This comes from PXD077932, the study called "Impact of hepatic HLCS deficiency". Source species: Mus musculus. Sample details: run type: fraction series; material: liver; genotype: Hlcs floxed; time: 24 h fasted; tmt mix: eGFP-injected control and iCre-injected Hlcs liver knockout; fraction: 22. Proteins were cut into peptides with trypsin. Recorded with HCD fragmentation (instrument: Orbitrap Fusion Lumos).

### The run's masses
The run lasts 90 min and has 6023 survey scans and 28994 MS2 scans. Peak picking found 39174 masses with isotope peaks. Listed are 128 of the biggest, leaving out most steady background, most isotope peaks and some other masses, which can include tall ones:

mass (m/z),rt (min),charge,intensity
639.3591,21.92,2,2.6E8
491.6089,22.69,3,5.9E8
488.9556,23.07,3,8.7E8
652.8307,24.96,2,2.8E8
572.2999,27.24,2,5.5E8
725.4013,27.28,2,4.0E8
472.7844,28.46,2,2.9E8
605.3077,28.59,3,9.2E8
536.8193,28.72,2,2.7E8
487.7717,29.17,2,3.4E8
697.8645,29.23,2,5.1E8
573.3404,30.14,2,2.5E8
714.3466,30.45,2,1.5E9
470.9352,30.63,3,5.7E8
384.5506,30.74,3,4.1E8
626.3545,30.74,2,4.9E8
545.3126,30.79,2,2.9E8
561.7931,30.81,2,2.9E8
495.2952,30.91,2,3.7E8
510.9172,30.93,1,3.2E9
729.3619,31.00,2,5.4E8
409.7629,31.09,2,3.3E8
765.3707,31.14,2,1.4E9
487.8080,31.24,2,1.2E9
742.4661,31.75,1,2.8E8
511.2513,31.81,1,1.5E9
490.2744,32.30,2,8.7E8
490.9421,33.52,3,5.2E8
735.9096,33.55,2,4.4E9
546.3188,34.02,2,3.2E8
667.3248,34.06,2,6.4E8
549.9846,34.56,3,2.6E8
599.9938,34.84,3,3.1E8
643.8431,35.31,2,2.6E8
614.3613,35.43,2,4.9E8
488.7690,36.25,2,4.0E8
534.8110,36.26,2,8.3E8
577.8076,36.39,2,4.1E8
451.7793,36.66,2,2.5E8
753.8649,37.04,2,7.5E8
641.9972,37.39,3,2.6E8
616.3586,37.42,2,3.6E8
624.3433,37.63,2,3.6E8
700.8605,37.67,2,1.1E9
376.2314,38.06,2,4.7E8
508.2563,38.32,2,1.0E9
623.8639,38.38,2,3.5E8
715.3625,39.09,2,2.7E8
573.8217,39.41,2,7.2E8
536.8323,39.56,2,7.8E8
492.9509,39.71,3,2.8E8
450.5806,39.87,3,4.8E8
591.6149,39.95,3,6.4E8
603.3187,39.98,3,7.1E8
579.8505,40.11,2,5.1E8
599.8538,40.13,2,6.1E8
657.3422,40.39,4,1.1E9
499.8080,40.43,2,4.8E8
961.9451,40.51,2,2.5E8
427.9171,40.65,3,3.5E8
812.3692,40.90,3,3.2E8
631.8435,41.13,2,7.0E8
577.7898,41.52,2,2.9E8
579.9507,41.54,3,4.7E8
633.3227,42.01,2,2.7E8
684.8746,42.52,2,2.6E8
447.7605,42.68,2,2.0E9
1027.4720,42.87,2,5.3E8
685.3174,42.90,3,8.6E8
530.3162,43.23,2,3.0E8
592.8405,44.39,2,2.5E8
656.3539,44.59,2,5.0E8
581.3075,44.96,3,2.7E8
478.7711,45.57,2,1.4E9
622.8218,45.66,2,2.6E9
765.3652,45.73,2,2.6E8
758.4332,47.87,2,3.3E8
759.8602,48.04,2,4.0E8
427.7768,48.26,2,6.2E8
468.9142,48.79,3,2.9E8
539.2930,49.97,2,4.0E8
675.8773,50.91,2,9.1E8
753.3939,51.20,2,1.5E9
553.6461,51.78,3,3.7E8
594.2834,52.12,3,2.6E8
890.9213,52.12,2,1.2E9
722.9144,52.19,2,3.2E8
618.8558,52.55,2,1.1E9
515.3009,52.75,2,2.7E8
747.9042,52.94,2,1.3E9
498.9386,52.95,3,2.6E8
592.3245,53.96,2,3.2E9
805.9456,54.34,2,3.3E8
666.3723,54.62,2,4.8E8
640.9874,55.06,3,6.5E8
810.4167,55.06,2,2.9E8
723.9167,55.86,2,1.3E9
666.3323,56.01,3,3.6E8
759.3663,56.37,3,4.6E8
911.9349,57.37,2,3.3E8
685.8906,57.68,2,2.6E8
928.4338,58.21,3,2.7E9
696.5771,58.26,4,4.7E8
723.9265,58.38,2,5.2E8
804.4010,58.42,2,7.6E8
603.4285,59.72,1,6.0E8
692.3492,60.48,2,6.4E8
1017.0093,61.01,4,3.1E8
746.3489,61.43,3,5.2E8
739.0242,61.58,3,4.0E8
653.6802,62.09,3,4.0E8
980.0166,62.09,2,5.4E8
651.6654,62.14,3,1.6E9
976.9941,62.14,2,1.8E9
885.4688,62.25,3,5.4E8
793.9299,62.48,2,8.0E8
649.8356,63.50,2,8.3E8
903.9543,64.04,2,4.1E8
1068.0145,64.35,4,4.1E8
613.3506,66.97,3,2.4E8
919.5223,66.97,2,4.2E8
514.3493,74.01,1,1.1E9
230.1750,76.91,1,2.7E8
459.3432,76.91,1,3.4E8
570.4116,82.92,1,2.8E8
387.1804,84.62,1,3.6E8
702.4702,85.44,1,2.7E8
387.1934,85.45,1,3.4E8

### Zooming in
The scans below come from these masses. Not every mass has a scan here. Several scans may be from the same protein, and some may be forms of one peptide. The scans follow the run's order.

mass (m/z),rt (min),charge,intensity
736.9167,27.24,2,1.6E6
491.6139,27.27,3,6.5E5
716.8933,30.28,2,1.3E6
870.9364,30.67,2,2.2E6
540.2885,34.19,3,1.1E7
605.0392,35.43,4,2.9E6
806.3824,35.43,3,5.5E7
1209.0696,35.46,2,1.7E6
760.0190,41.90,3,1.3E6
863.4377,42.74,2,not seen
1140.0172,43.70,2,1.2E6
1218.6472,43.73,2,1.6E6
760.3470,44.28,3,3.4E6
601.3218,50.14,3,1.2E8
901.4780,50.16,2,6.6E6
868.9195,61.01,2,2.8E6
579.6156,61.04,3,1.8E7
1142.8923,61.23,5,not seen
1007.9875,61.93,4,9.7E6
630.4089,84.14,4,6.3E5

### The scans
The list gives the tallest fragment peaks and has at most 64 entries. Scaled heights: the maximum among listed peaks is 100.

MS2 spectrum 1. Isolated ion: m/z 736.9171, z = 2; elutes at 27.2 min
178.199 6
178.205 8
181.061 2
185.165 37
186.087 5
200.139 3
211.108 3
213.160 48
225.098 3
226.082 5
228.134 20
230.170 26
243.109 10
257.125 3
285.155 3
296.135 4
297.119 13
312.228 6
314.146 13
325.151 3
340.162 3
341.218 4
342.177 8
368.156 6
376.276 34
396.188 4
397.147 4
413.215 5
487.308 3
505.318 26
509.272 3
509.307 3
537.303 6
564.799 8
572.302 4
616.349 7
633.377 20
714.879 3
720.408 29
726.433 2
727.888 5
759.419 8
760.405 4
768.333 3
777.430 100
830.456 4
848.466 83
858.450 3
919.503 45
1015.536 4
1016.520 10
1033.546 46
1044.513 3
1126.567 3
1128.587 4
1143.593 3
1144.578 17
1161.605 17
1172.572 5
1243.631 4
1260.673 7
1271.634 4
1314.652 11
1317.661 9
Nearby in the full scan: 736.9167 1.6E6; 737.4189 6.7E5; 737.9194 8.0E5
Ion assignments: y1 +K[TMT6plex] = 376.276, y2 +E = 505.318, y3 +Q = 633.377, y4 +S = 720.408, y5 +G = 777.430, y6 +A = 848.466, y7 +A = 919.503, y8 +N = 1033.546, y9 +Q = 1161.605, y10 +V = 1260.673, b2 +VL = 213.160, b3 +V = 312.228, y2-H2O = 487.308, y3-NH3 = 616.349, y5-H2O = 759.419, y5-NH3 = 760.405, y6-H2O = 830.456, y8-H2O = 1015.536, y8-NH3 = 1016.520, y9-H2O = 1143.593, y9-NH3 = 1144.578, y9-H2O^2 = 572.302, b5-NH3 = 537.303, a2 = 185.165, internal-NA = 186.087, internal-VQ-CO = 200.139, internal-VQ = 228.134, internal-QN = 243.109, internal-NAA = 257.125, internal-QNA = 314.146, internal-LVQ = 341.218, internal-VQN = 342.177, internal-VQNA = 413.215, tag ion = 230.170
Proposed sequence: VLVQNAAGSQEK[TMT6plex]
Match probability: 99%

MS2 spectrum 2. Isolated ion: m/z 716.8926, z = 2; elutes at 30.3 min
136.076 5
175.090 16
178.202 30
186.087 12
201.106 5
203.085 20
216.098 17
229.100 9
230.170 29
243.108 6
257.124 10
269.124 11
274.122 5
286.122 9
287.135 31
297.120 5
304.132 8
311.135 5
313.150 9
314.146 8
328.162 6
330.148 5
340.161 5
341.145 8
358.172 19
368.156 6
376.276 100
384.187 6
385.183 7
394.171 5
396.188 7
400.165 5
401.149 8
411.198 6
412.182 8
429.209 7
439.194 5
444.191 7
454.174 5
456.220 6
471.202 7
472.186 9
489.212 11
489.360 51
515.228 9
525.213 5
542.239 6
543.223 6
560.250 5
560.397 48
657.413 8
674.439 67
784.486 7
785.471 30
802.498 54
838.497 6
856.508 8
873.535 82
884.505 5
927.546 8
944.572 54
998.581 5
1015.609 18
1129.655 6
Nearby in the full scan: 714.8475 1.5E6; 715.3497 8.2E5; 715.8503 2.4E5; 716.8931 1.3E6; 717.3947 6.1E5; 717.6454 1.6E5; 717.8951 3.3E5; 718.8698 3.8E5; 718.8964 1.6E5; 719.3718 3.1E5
Ion assignments: y1 +K[TMT6plex] = 376.276, y2 +I = 489.360, y3 +A = 560.397, y4 +N = 674.439, y5 +Q = 802.498, y6 +A = 873.535, y7 +A = 944.572, y8 +A = 1015.609, y9 +N = 1129.655, b2 +MA = 203.085, b3 +T = 304.132, b5 +NA = 489.212, b6 +A = 560.250, y4-NH3 = 657.413, y5-NH3 = 785.471, y6-NH3 = 856.508, y7-NH3 = 927.546, y8-NH3 = 998.581, b3-H2O = 286.122, b4-H2O = 400.165, b4-NH3 = 401.149, b5-H2O = 471.202, b5-NH3 = 472.186, b6-H2O = 542.239, b6-NH3 = 543.223, a2 = 175.090, internal-NA = 186.087, internal-TN = 216.098, internal-QN = 243.108, internal-NAA = 257.124, internal-ATN-H2O = 269.124, internal-ATN = 287.135, internal-AQN = 314.146, internal-NAAA = 328.162, internal-ATNA = 358.172, internal-AAQN = 385.183, tag ion = 230.170
Proposed sequence: MATNAAAQNAIK[TMT6plex]
Match probability: 99%

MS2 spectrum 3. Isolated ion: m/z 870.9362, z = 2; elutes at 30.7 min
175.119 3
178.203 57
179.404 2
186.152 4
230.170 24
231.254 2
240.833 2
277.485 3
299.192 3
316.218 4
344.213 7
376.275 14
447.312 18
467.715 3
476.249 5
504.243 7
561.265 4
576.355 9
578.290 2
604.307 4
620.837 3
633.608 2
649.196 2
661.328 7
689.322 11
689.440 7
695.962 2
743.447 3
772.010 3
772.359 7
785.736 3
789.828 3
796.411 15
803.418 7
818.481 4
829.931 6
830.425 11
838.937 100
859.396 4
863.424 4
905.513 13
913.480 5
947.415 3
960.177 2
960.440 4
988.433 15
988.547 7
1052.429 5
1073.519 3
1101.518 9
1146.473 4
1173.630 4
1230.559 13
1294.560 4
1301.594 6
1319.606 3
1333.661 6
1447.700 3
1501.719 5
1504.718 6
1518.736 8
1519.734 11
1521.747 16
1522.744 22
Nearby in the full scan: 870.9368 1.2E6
Ion assignments: y1 +K[TMT6plex] = 376.275, y2 +A = 447.312, y3 +E = 576.355, y4 +I = 689.440, y5 +E = 818.481, y6 +S = 905.513, b1 +[TMT6plex]-N = 344.213, b2 +C[Carbamidomethyl] = 504.243, b3 +G = 561.265, b4 +Q = 689.322, b7 +M[Oxidation]SE = 1052.429, b9 +IE = 1294.560, y7-CH4SO = 988.547, y9-CH4SO = 1173.630, y10-CH4SO = 1333.661, b5-CH4SO = 772.359, b6-CH4SO = 859.396, b7-CH4SO = 988.433, b8-CH4SO = 1101.518, b9-CH4SO = 1230.559, b10-CH4SO = 1301.594, a1 = 316.218, a2 = 476.249, a4 = 661.328, prec-CH4SO^2 = 838.937, tag ion = 230.170
Proposed sequence: [TMT6plex]-NC[Carbamidomethyl]GQM[Oxidation]SEIEAK[TMT6plex]
Match probability: 99%

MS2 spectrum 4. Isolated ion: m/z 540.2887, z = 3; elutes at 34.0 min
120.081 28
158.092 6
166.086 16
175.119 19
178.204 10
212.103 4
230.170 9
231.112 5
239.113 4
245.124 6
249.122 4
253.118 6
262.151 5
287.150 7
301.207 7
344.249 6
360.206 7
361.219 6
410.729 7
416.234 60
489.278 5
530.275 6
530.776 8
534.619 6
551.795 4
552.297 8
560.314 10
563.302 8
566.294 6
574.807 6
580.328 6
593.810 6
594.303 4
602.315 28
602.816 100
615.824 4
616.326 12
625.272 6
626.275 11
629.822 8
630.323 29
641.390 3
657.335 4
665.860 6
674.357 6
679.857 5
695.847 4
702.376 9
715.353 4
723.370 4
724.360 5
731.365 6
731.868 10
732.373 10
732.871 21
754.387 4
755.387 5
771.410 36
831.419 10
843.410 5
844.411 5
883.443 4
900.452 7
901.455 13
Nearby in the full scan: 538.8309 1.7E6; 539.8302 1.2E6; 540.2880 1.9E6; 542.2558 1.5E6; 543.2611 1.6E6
Ion assignments: y1 +R = 175.119, y2 +S = 262.151, y3 +V = 361.219, y4 +Q = 489.278, y5 +A = 560.314, y6 +N = 674.357, y7 +P = 771.410, y8 +E = 900.452, y10^2 +FR = 602.315, b1 +[TMT6plex]-A = 301.207, b2 +D = 416.234, b3 +F = 563.302, b4^2 +R = 360.206, b7^2 +EPN = 530.275, b9^2 +AQ = 629.822, y1-NH3 = 158.092, y2-NH3 = 245.124, y6-NH3 = 657.335, y7-NH3 = 754.387, b4-NH3 = 702.376, b5-NH3 = 831.419, internal-PN = 212.103, imm F = 120.081, tag ion = 230.170
Proposed sequence: [TMT6plex]-ADFREPNAQVSR
Match probability: 99%

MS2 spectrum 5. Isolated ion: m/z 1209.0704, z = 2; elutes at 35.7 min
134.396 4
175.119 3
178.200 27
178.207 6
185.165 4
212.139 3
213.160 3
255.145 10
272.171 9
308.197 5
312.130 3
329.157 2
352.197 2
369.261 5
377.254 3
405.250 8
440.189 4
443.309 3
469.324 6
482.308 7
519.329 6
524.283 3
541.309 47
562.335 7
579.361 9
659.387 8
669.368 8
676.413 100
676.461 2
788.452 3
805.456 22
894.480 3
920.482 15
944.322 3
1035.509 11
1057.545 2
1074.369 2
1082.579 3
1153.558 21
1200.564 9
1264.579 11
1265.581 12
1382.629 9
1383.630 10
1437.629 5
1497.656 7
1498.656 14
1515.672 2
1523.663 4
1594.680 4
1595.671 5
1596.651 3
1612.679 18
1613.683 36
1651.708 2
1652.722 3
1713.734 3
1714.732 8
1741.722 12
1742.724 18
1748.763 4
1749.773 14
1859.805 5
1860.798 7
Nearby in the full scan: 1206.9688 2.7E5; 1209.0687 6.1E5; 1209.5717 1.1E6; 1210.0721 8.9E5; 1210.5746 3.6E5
Ion assignments: y1 +R = 175.119, y2 +P = 272.171, y4 +PL = 482.308, y5 +P = 579.361, y6 +P = 676.413, y7 +E = 805.456, y8 +D = 920.482, y9 +D = 1035.509, y11 +ND = 1264.579, y14 +SGD = 1523.663, y16 +GA = 1651.708, y17 +P = 1748.763, b2 +IV = 213.160, b3 +R = 369.261, b5 +GD = 541.309, b6 +Q = 669.368, b9 +PGA = 894.480, b12 +SGD = 1153.558, b14 +ND = 1382.629, b15 +D = 1497.656, b16 +D = 1612.679, b17 +E = 1741.722, y2-NH3 = 255.145, y5-NH3 = 562.335, y6-NH3 = 659.387, y18-NH3 = 1859.805, b5-NH3 = 524.283, a2 = 185.165, a17 = 1713.734, prec-NH3^2 = 1200.564, internal-PPL = 308.197, internal-RGD = 329.157, internal-PPPL = 405.250, y11+i = 1265.581, b14+i = 1383.630, y16+i = 1652.722, b17+i = 1742.724, y18-NH3+i = 1860.798
Proposed sequence: IVRGDQPGASGDNDDDEPPPLPR
Match probability: 99%

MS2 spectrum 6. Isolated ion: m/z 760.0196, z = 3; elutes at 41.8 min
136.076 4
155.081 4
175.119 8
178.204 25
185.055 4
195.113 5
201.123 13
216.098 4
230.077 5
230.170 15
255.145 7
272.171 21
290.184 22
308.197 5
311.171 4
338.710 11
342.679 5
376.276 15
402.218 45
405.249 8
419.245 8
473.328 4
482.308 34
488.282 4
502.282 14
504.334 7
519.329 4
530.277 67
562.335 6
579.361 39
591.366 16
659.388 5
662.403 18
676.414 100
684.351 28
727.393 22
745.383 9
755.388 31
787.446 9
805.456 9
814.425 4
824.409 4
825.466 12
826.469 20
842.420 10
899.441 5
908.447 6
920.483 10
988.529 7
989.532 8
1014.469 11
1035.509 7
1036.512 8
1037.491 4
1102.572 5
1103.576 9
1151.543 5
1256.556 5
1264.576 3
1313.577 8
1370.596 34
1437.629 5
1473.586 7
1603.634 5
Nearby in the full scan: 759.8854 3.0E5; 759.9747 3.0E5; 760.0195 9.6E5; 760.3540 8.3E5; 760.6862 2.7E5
Compared with scan 5, the neutral mass is about 139.09 Da lighter. The peaks in common include scan 5's y2, y4, y5, y6, y7, y8, y9 and y11. Shifted by that mass: scan 5's b5 to 402.218 (b2 here), b6 to 530.277 (b3 here), b9 to 755.388 (b6 here), b12 to 1014.469 (b9 here), b16 to 1473.586 (b13 here).
Ion assignments: y1 +R = 175.119, y2 +P = 272.171, y4 +PL = 482.308, y5 +P = 579.361, y5^2 = 290.184, y6 +P = 676.414, y6^2 = 338.710, y7 +E = 805.456, y8 +D = 920.483, y9 +D = 1035.509, y11 +ND = 1264.576, b2 +[TMT6plex]-GD = 402.218, b3 +Q = 530.277, b5 +PG = 684.351, b6 +A = 755.388, b7 +S = 842.420, b8 +G = 899.441, b9 +D = 1014.469, b13 = 1473.586, y2-NH3 = 255.145, y5-NH3 = 562.335, y6-NH3 = 659.388, y7-H2O = 787.446, b7-H2O = 824.409, a3 = 502.282, a6 = 727.393, a7 = 814.425, internal-PG = 155.081, internal-PP = 195.113, internal-GAS = 216.098, internal-DN = 230.077, internal-PPL = 308.197, internal-PPPL = 405.249, tag ion = 230.170, y9+i = 1036.512
Proposed sequence: [TMT6plex]-GDQPGASGDNDDDEPPPLPR
Match probability: 99%

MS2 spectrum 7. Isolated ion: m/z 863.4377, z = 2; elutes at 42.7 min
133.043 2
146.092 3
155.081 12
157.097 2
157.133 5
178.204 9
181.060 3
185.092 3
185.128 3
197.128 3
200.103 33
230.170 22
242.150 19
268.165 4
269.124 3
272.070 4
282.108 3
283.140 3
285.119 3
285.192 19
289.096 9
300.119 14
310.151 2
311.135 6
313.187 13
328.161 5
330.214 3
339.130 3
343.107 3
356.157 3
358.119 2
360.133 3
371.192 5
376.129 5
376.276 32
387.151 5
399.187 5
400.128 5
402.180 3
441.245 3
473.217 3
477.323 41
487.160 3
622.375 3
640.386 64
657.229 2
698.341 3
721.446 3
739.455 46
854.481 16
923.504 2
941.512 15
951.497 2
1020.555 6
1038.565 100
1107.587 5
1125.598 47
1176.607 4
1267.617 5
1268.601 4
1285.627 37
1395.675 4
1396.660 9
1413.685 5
Ion assignments: y1 +K[TMT6plex] = 376.276, y2 +T = 477.323, y3 +Y = 640.386, y4 +V = 739.455, y5 +D = 854.481, y6 +S = 941.512, y7 +P = 1038.565, y8 +S = 1125.598, y9 +C[Carbamidomethyl] = 1285.627, y10 +Q = 1413.685, b3 +AGA = 200.103, b4 +L = 313.187, b5 +Q = 441.245, y3-H2O = 622.375, y4-H2O = 721.446, y6-H2O = 923.504, y7-H2O = 1020.555, y8-H2O = 1107.587, y9-H2O = 1267.617, y9-NH3 = 1268.601, y10-H2O = 1395.675, y10-NH3 = 1396.660, y10-H2O^2 = 698.341, a4 = 285.192, internal-SP-CO = 157.097, internal-AL-CO = 157.133, internal-SP = 185.092, internal-AL = 185.128, internal-LQ = 242.150, internal-PSD-H2O = 282.108, internal-QC[Carbamidomethyl] = 289.096, internal-PSD = 300.119, internal-QC[Carbamidomethyl]S-H2O = 358.119, internal-QC[Carbamidomethyl]S = 376.129, internal-SPSD = 387.151, internal-PSDV = 399.187, internal-LQC[Carbamidomethyl] = 402.180, internal-ALQC[Carbamidomethyl] = 473.217, imm C(cam) = 133.043, tag ion = 230.170
Proposed sequence: AGALQC[Carbamidomethyl]SPSDVYTK[TMT6plex]
Match probability: 99%

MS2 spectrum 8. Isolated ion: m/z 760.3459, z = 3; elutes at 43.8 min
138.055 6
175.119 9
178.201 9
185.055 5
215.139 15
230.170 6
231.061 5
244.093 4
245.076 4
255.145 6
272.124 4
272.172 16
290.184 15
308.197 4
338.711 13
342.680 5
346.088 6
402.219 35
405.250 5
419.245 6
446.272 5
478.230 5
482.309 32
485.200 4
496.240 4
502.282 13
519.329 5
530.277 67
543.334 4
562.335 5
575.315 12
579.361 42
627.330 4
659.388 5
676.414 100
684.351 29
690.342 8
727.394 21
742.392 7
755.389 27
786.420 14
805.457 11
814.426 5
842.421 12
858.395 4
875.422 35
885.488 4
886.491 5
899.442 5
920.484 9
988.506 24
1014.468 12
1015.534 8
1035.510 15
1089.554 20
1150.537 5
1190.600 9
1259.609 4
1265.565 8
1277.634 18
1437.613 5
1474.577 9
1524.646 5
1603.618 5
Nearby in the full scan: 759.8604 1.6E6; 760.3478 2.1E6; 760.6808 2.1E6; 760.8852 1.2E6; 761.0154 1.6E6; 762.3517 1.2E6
Compared with scan 6, this peptide measures about 0.98 Da heavier. Recurring here: that scan's y4, y5, y5^2, y6, y6^2, y7, y8 and y9. Shifted by that mass: that scan's b13 to 1474.577, y11 to 1265.565.
Ion assignments: y1 +R = 175.119, y2 +P = 272.172, y4 +PL = 482.309, y5 +P = 579.361, y5^2 = 290.184, y6 +P = 676.414, y6^2 = 338.711, y7 +E = 805.457, y8 +D = 920.484, y9 +D = 1035.510, y10 +D = 1150.537, y11 +N[Deamidated] = 1265.565, y13 +GD = 1437.613, y14 +S = 1524.646, b2 +[TMT6plex]-GD = 402.219, b3 +Q = 530.277, b4 +P = 627.330, b5 +G = 684.351, b6 +A = 755.389, b7 +S = 842.421, b8 +G = 899.442, b9 +D = 1014.468, b13 = 1474.577, b14 +E = 1603.618, y2-NH3 = 255.145, y5-NH3 = 562.335, y6-NH3 = 659.388, a3 = 502.282, a6 = 727.394, a7 = 814.426, internal-DN[Deamidated] = 231.061, internal-DQ = 244.093, internal-DE = 245.076, internal-PPL = 308.197, internal-DN[Deamidated]D = 346.088, internal-PPPL = 405.250, internal-PGASGD = 485.200, tag ion = 230.170
Proposed sequence: [TMT6plex]-GDQPGASGDN[Deamidated]DDDEPPPLPR
Match probability: 99%

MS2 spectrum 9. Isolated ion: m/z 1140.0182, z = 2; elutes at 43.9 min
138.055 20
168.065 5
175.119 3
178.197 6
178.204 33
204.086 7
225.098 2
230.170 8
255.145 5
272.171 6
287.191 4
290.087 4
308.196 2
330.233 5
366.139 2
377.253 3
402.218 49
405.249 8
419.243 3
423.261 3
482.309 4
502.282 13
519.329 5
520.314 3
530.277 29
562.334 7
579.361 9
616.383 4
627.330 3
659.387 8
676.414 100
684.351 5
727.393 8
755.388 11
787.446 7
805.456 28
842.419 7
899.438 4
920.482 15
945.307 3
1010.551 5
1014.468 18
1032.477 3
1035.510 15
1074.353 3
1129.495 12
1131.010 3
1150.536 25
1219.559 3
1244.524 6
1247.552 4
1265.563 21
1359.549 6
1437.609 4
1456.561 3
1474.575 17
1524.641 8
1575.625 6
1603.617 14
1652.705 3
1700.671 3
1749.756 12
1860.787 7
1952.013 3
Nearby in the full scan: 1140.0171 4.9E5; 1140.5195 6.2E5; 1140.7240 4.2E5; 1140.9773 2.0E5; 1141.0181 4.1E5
Same neutral mass as scan 8, at another charge and at about the same time. The peaks in common include scan 8's y6, y7, y8, y9, y10, y11, y13 and y14.
Ion assignments: y1 +R = 175.119, y2 +P = 272.171, y4 +PL = 482.309, y5 +P = 579.361, y6 +P = 676.414, y7 +E = 805.456, y8 +D = 920.482, y9 +D = 1035.510, y10 +D = 1150.536, y11 +N[Deamidated] = 1265.563, y13 +GD = 1437.609, y14 +S = 1524.641, y16 +GA = 1652.705, y17 +P = 1749.756, b1 +[TMT6plex]-G = 287.191, b2 +D = 402.218, b3 +Q = 530.277, b4 +P = 627.330, b5 +G = 684.351, b6 +A = 755.388, b7 +S = 842.419, b8 +G = 899.438, b9 +D = 1014.468, b10 +N[Deamidated] = 1129.495, b11 +D = 1244.524, b12 +D = 1359.549, b13 +D = 1474.575, b14 +E = 1603.617, b15 +P = 1700.671, y2-NH3 = 255.145, y5-NH3 = 562.334, y6-NH3 = 659.387, y7-H2O = 787.446, y11-H2O = 1247.552, y18-NH3 = 1860.787, b13-H2O = 1456.561, a3 = 502.282, a6 = 727.393, a14 = 1575.625, prec-H2O^2 = 1131.010, internal-PPL = 308.196, internal-PPPL = 405.249, tag ion = 230.170
Proposed sequence: [TMT6plex]-GDQPGASGDN[Deamidated]DDDEPPPLPR
Match probability: 99%

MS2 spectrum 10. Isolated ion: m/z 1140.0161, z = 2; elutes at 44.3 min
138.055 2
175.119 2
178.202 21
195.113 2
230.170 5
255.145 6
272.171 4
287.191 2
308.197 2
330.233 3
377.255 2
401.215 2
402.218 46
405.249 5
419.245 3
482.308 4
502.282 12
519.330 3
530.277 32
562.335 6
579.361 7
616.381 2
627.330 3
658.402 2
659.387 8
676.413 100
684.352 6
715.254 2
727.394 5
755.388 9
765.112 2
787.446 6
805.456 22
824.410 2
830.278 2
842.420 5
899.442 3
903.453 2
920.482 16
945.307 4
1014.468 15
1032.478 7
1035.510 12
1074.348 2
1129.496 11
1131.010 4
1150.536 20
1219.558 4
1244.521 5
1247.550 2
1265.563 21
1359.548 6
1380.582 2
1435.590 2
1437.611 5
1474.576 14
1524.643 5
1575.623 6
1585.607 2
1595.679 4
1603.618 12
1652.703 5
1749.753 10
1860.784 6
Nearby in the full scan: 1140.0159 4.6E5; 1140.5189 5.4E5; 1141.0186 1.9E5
Same neutral mass as scan 8, at another charge and at about the same time. The peaks in common include that scan's y6, y7, y8, y9, y10, y11, y13 and y14.
Ion assignments: y1 +R = 175.119, y2 +P = 272.171, y4 +PL = 482.308, y5 +P = 579.361, y6 +P = 676.413, y7 +E = 805.456, y8 +D = 920.482, y9 +D = 1035.510, y10 +D = 1150.536, y11 +N[Deamidated] = 1265.563, y12 +D = 1380.582, y13 +G = 1437.611, y14 +S = 1524.643, y15 +A = 1595.679, y16 +G = 1652.703, y17 +P = 1749.753, b1 +[TMT6plex]-G = 287.191, b2 +D = 402.218, b3 +Q = 530.277, b4 +P = 627.330, b5 +G = 684.352, b6 +A = 755.388, b7 +S = 842.420, b8 +G = 899.442, b9 +D = 1014.468, b10 +N[Deamidated] = 1129.496, b11 +D = 1244.521, b12 +D = 1359.548, b13 +D = 1474.576, b14 +E = 1603.618, y2-NH3 = 255.145, y5-NH3 = 562.335, y6-NH3 = 659.387, y7-H2O = 787.446, y8-NH3 = 903.453, y11-H2O = 1247.550, y18-NH3 = 1860.784, b7-H2O = 824.410, b14-H2O = 1585.607, a3 = 502.282, a6 = 727.394, a14 = 1575.623, prec-H2O^2 = 1131.010, internal-PP = 195.113, internal-PPL = 308.197, internal-PPPL = 405.249, tag ion = 230.170
Proposed sequence: [TMT6plex]-GDQPGASGDN[Deamidated]DDDEPPPLPR
Match probability: 99%

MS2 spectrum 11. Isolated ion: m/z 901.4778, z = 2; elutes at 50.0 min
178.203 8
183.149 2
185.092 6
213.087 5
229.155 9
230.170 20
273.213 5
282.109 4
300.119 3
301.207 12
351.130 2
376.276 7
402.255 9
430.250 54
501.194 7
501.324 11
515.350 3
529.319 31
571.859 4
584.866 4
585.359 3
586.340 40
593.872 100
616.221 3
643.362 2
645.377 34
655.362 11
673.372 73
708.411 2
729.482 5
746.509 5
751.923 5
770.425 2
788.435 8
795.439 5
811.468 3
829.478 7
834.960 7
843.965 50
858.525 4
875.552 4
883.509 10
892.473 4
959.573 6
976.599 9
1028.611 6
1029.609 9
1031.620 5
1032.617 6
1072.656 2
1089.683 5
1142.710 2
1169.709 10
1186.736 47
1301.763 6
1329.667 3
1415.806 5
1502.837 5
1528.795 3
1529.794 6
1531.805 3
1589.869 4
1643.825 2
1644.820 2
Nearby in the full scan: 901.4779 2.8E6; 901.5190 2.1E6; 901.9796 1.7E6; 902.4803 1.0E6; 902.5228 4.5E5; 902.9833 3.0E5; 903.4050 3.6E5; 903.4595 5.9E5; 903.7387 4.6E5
Ion assignments: y1 +K[TMT6plex] = 376.276, y4 +TIR = 746.509, y5 +E = 875.552, y6 +T = 976.599, y7 +L = 1089.683, y8 +P = 1186.736, y8^2 = 593.872, y9 +D = 1301.763, y10 +N = 1415.806, y10^2 = 708.411, y11 +S = 1502.837, y11^2 = 751.923, y12 +S = 1589.869, y12^2 = 795.439, y13^2 +P = 843.965, b2 +DP = 213.087, b3 +S = 300.119, b5 +SN = 501.194, b6 +D = 616.221, y2-NH3 = 515.350, y4-NH3 = 729.482, y5-NH3 = 858.525, y6-NH3 = 959.573, y7-NH3 = 1072.656, y8-NH3 = 1169.709, y8-H2O^2 = 584.866, y8-NH3^2 = 585.359, y13-H2O^2 = 834.960, b3-H2O = 282.109, a2 = 185.092, prec-H2O^2 = 892.473, internal-PLTETI = 655.362, tag ion = 230.170
Proposed sequence: DPSSNDPLTETIRK[TMT6plex]
Match probability: 99%

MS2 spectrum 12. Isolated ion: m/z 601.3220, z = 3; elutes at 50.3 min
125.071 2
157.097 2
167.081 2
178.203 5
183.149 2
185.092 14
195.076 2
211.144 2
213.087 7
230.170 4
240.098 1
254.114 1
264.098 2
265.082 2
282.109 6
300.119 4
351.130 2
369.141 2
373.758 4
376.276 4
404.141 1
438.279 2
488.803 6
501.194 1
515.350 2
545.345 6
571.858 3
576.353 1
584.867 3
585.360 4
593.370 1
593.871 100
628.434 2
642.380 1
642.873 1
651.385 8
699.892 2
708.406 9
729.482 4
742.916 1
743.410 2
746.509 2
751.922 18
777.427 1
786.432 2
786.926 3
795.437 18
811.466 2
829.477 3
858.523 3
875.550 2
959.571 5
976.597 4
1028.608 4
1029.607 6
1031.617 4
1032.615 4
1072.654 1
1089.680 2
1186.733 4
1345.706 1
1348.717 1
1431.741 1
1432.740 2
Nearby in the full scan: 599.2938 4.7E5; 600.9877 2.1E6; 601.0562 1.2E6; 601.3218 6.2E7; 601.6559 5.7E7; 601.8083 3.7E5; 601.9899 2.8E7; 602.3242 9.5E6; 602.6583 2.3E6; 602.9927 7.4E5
The same neutral mass as scan 11, in a different charge state and at about the same time. Recurring here: that scan's y5, y6, y7, y8, y8^2, y10^2, y11^2 and y12^2.
Ion assignments: y1 +K[TMT6plex] = 376.276, y4 +TIR = 746.509, y4^2 = 373.758, y5 +E = 875.550, y5^2 = 438.279, y6 +T = 976.597, y6^2 = 488.803, y7 +L = 1089.680, y7^2 = 545.345, y8 +P = 1186.733, y8^2 = 593.871, y9^2 +D = 651.385, y10^2 +N = 708.406, y11^2 +S = 751.922, y12^2 +S = 795.437, b2 +DP = 213.087, b3 +S = 300.119, b5 +SN = 501.194, y2-NH3 = 515.350, y3-NH3 = 628.434, y4-NH3 = 729.482, y5-NH3 = 858.523, y6-NH3 = 959.571, y7-NH3 = 1072.654, y8-H2O^2 = 584.867, y8-NH3^2 = 585.360, y9-H2O^2 = 642.380, y9-NH3^2 = 642.873, y10-NH3^2 = 699.892, y11-H2O^2 = 742.916, y11-NH3^2 = 743.410, y12-H2O^2 = 786.432, y12-NH3^2 = 786.926, b2-H2O = 195.076, b3-H2O = 282.109, b4-H2O = 369.141, a2 = 185.092, internal-PL-CO = 183.149, internal-PL = 211.144, internal-SSND = 404.141, tag ion = 230.170
Proposed sequence: DPSSNDPLTETIRK[TMT6plex]
Match probability: 99%

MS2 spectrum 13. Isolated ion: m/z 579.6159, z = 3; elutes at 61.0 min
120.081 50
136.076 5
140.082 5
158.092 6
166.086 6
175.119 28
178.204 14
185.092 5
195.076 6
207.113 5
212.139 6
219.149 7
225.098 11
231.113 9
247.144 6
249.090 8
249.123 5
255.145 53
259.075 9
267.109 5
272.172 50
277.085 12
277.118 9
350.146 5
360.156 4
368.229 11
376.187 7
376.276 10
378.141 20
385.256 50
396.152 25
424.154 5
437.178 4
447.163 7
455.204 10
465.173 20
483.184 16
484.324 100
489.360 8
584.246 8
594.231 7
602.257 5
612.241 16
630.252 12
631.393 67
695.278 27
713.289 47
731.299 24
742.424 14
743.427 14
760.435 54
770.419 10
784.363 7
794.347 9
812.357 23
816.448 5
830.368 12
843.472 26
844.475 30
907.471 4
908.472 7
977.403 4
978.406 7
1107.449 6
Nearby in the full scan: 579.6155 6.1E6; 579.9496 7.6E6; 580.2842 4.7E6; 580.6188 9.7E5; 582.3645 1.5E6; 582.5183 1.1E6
Ion assignments: y1 +R = 175.119, y2 +P = 272.172, y3 +L = 385.256, y4 +V = 484.324, y5 +F = 631.393, y6 +E = 760.435, y7 +M[Oxidation] = 907.471, b3 +EEH = 396.152, b4 +S = 483.184, b5 +F = 630.252, b6 +T = 731.299, b7 +V = 830.368, b8 +M[Oxidation] = 977.403, y1-NH3 = 158.092, y2-NH3 = 255.145, y3-NH3 = 368.229, y6-H2O = 742.424, y7-CH4SO = 843.472, b3-H2O = 378.141, b4-H2O = 465.173, b5-H2O = 612.241, b6-H2O = 713.289, b7-H2O = 812.357, a5 = 602.257, internal-FV-CO = 219.149, internal-HS = 225.098, internal-FT-H2O = 231.113, internal-FV = 247.144, internal-M[Oxidation]E-CO = 249.090, internal-FT = 249.123, internal-M[Oxidation]E-H2O = 259.075, internal-EH = 267.109, internal-M[Oxidation]E = 277.085, internal-EF = 277.118, internal-EFV = 376.187, internal-M[Oxidation]EF = 424.154, imm F = 120.081
Proposed sequence: EEHSFTVM[Oxidation]EFVLPR
Match probability: 99%

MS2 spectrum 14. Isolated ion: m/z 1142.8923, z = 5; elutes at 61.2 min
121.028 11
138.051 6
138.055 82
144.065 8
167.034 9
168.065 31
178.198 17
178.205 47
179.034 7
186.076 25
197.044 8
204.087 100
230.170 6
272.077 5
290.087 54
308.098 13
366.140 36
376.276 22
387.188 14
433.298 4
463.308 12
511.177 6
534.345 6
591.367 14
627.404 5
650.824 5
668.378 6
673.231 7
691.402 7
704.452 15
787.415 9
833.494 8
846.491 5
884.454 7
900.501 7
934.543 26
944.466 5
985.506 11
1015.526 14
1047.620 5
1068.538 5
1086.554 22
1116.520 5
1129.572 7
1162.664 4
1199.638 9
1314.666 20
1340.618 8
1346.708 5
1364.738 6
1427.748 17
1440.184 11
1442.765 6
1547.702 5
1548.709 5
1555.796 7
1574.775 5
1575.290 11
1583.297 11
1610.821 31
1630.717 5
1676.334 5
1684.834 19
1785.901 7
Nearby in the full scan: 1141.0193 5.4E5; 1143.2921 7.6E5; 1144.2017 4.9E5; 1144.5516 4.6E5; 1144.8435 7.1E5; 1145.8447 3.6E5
Ion assignments: no assignments
Proposed sequence: unassigned

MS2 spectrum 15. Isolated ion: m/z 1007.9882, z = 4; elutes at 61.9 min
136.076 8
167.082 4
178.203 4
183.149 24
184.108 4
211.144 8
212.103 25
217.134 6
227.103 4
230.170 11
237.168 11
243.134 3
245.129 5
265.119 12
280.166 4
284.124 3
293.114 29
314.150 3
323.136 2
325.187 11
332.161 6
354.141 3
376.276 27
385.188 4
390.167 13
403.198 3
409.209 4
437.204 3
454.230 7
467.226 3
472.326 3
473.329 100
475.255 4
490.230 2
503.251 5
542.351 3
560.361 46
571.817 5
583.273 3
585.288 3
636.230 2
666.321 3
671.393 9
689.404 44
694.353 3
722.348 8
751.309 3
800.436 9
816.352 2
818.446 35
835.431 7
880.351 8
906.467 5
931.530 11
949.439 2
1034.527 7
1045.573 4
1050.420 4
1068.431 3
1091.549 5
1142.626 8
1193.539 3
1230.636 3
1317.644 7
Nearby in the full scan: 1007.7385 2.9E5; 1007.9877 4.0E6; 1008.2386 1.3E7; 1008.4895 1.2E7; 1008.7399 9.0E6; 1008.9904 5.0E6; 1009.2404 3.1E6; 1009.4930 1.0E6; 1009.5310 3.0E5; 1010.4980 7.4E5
Ion assignments: y1 +K[TMT6plex] = 376.276, y2 +P = 473.329, y2^2 = 237.168, y3 +S = 560.361, y4 +E = 689.404, y5 +E = 818.446, y6 +L = 931.530, y7 +N = 1045.573, y8 +P = 1142.626, y8^2 = 571.817, b2 +YE = 293.114, b3 +P = 390.167, b4 +I = 503.251, y3-H2O = 542.351, y4-H2O = 671.393, y5-H2O = 800.436, a2 = 265.119, a4 = 475.255, internal-PI-CO = 183.149, internal-PN-CO = 184.108, internal-PI = 211.144, internal-PN = 212.103, internal-PF-CO = 217.134, internal-EP = 227.103, internal-LE = 243.134, internal-PF = 245.129, internal-GPE = 284.124, internal-PFS-H2O = 314.150, internal-PNL = 325.187, internal-PFS = 332.161, internal-TDH = 354.141, internal-PFSA = 403.198, internal-EPNL = 454.230, internal-ITDH = 467.226, internal-PFSAS = 490.230, internal-PNLEE = 583.273, internal-PTGITD = 585.288, imm Y = 136.076, tag ion = 230.170
Proposed sequence: YEPIPFSASM[Oxidation]NESTPTGITDHIAQGPEPNLEESPK[TMT6plex]
Match probability: 75%

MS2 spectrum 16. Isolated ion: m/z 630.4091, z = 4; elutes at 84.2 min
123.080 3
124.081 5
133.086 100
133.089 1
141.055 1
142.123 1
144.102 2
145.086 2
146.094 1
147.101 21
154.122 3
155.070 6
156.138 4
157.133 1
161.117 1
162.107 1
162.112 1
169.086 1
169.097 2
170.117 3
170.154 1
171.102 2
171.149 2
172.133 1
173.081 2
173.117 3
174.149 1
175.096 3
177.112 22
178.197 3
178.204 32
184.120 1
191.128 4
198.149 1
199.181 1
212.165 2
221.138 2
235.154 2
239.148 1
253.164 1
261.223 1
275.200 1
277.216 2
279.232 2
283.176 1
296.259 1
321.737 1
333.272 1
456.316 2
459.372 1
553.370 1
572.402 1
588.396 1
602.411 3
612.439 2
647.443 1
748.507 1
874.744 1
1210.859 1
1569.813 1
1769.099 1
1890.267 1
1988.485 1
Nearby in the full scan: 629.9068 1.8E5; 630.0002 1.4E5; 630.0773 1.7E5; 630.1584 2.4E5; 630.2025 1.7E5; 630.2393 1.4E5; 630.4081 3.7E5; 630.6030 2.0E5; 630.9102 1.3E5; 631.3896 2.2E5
Ion assignments: no assignments
Proposed sequence: unassigned

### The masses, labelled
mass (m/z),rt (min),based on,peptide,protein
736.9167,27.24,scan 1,VLVQNAAGSQEK[TMT6plex],Tln1
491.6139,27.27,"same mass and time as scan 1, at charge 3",VLVQNAAGSQEK[TMT6plex],Tln1
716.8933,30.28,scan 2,MATNAAAQNAIK[TMT6plex],Tln1
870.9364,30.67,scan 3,[TMT6plex]-NC[Carbamidomethyl]GQM[Oxidation]SEIEAK[TMT6plex],Tln1
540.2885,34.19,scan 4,[TMT6plex]-ADFREPNAQVSR,Ociad1
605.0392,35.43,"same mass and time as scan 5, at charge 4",IVRGDQPGASGDNDDDEPPPLPR,Pgrmc1
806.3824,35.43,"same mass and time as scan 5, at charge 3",IVRGDQPGASGDNDDDEPPPLPR,Pgrmc1
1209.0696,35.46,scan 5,IVRGDQPGASGDNDDDEPPPLPR,Pgrmc1
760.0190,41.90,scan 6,[TMT6plex]-GDQPGASGDNDDDEPPPLPR,Pgrmc1
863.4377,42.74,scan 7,AGALQC[Carbamidomethyl]SPSDVYTK[TMT6plex],Tln1
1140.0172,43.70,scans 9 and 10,[TMT6plex]-GDQPGASGDN[Deamidated]DDDEPPPLPR,Pgrmc1
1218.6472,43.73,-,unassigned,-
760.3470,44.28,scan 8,[TMT6plex]-GDQPGASGDN[Deamidated]DDDEPPPLPR,Pgrmc1
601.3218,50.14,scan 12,DPSSNDPLTETIRK[TMT6plex],Mug1
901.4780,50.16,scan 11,DPSSNDPLTETIRK[TMT6plex],Mug1
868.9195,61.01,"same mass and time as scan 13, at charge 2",EEHSFTVM[Oxidation]EFVLPR,Mug1 (or a close relative)
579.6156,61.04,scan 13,EEHSFTVM[Oxidation]EFVLPR,Mug1 (or a close relative)
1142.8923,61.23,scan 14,unassigned,-
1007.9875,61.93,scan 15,YEPIPFSASM[Oxidation]NESTPTGITDHIAQGPEPNLEESPK[TMT6plex] (uncertain),"Ociad1, if the peptide is right"
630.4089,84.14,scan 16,unassigned,-

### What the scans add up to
- Scans 1, 2, 3 and 7: 4 peptides of Talin-1 (Tln1, P26039). These scans cover residues 285-295, 899-910, 1934-1947 and 2032-2043 of its 2541 residues.
- Scans 5, 6, 8, 9 and 10: 2 peptides of Membrane-associated progesterone receptor component 1 (Pgrmc1, O55022). These scans cover residues 45-67 of its 195 residues.
- Scans 11, 12 and 13: 2 peptides of Murinoglobulin-1 (Mug1, P28665). These scans cover residues 215-228 and 722-735 of its 1476 residues. 1 of the peptides could also come from a close relative.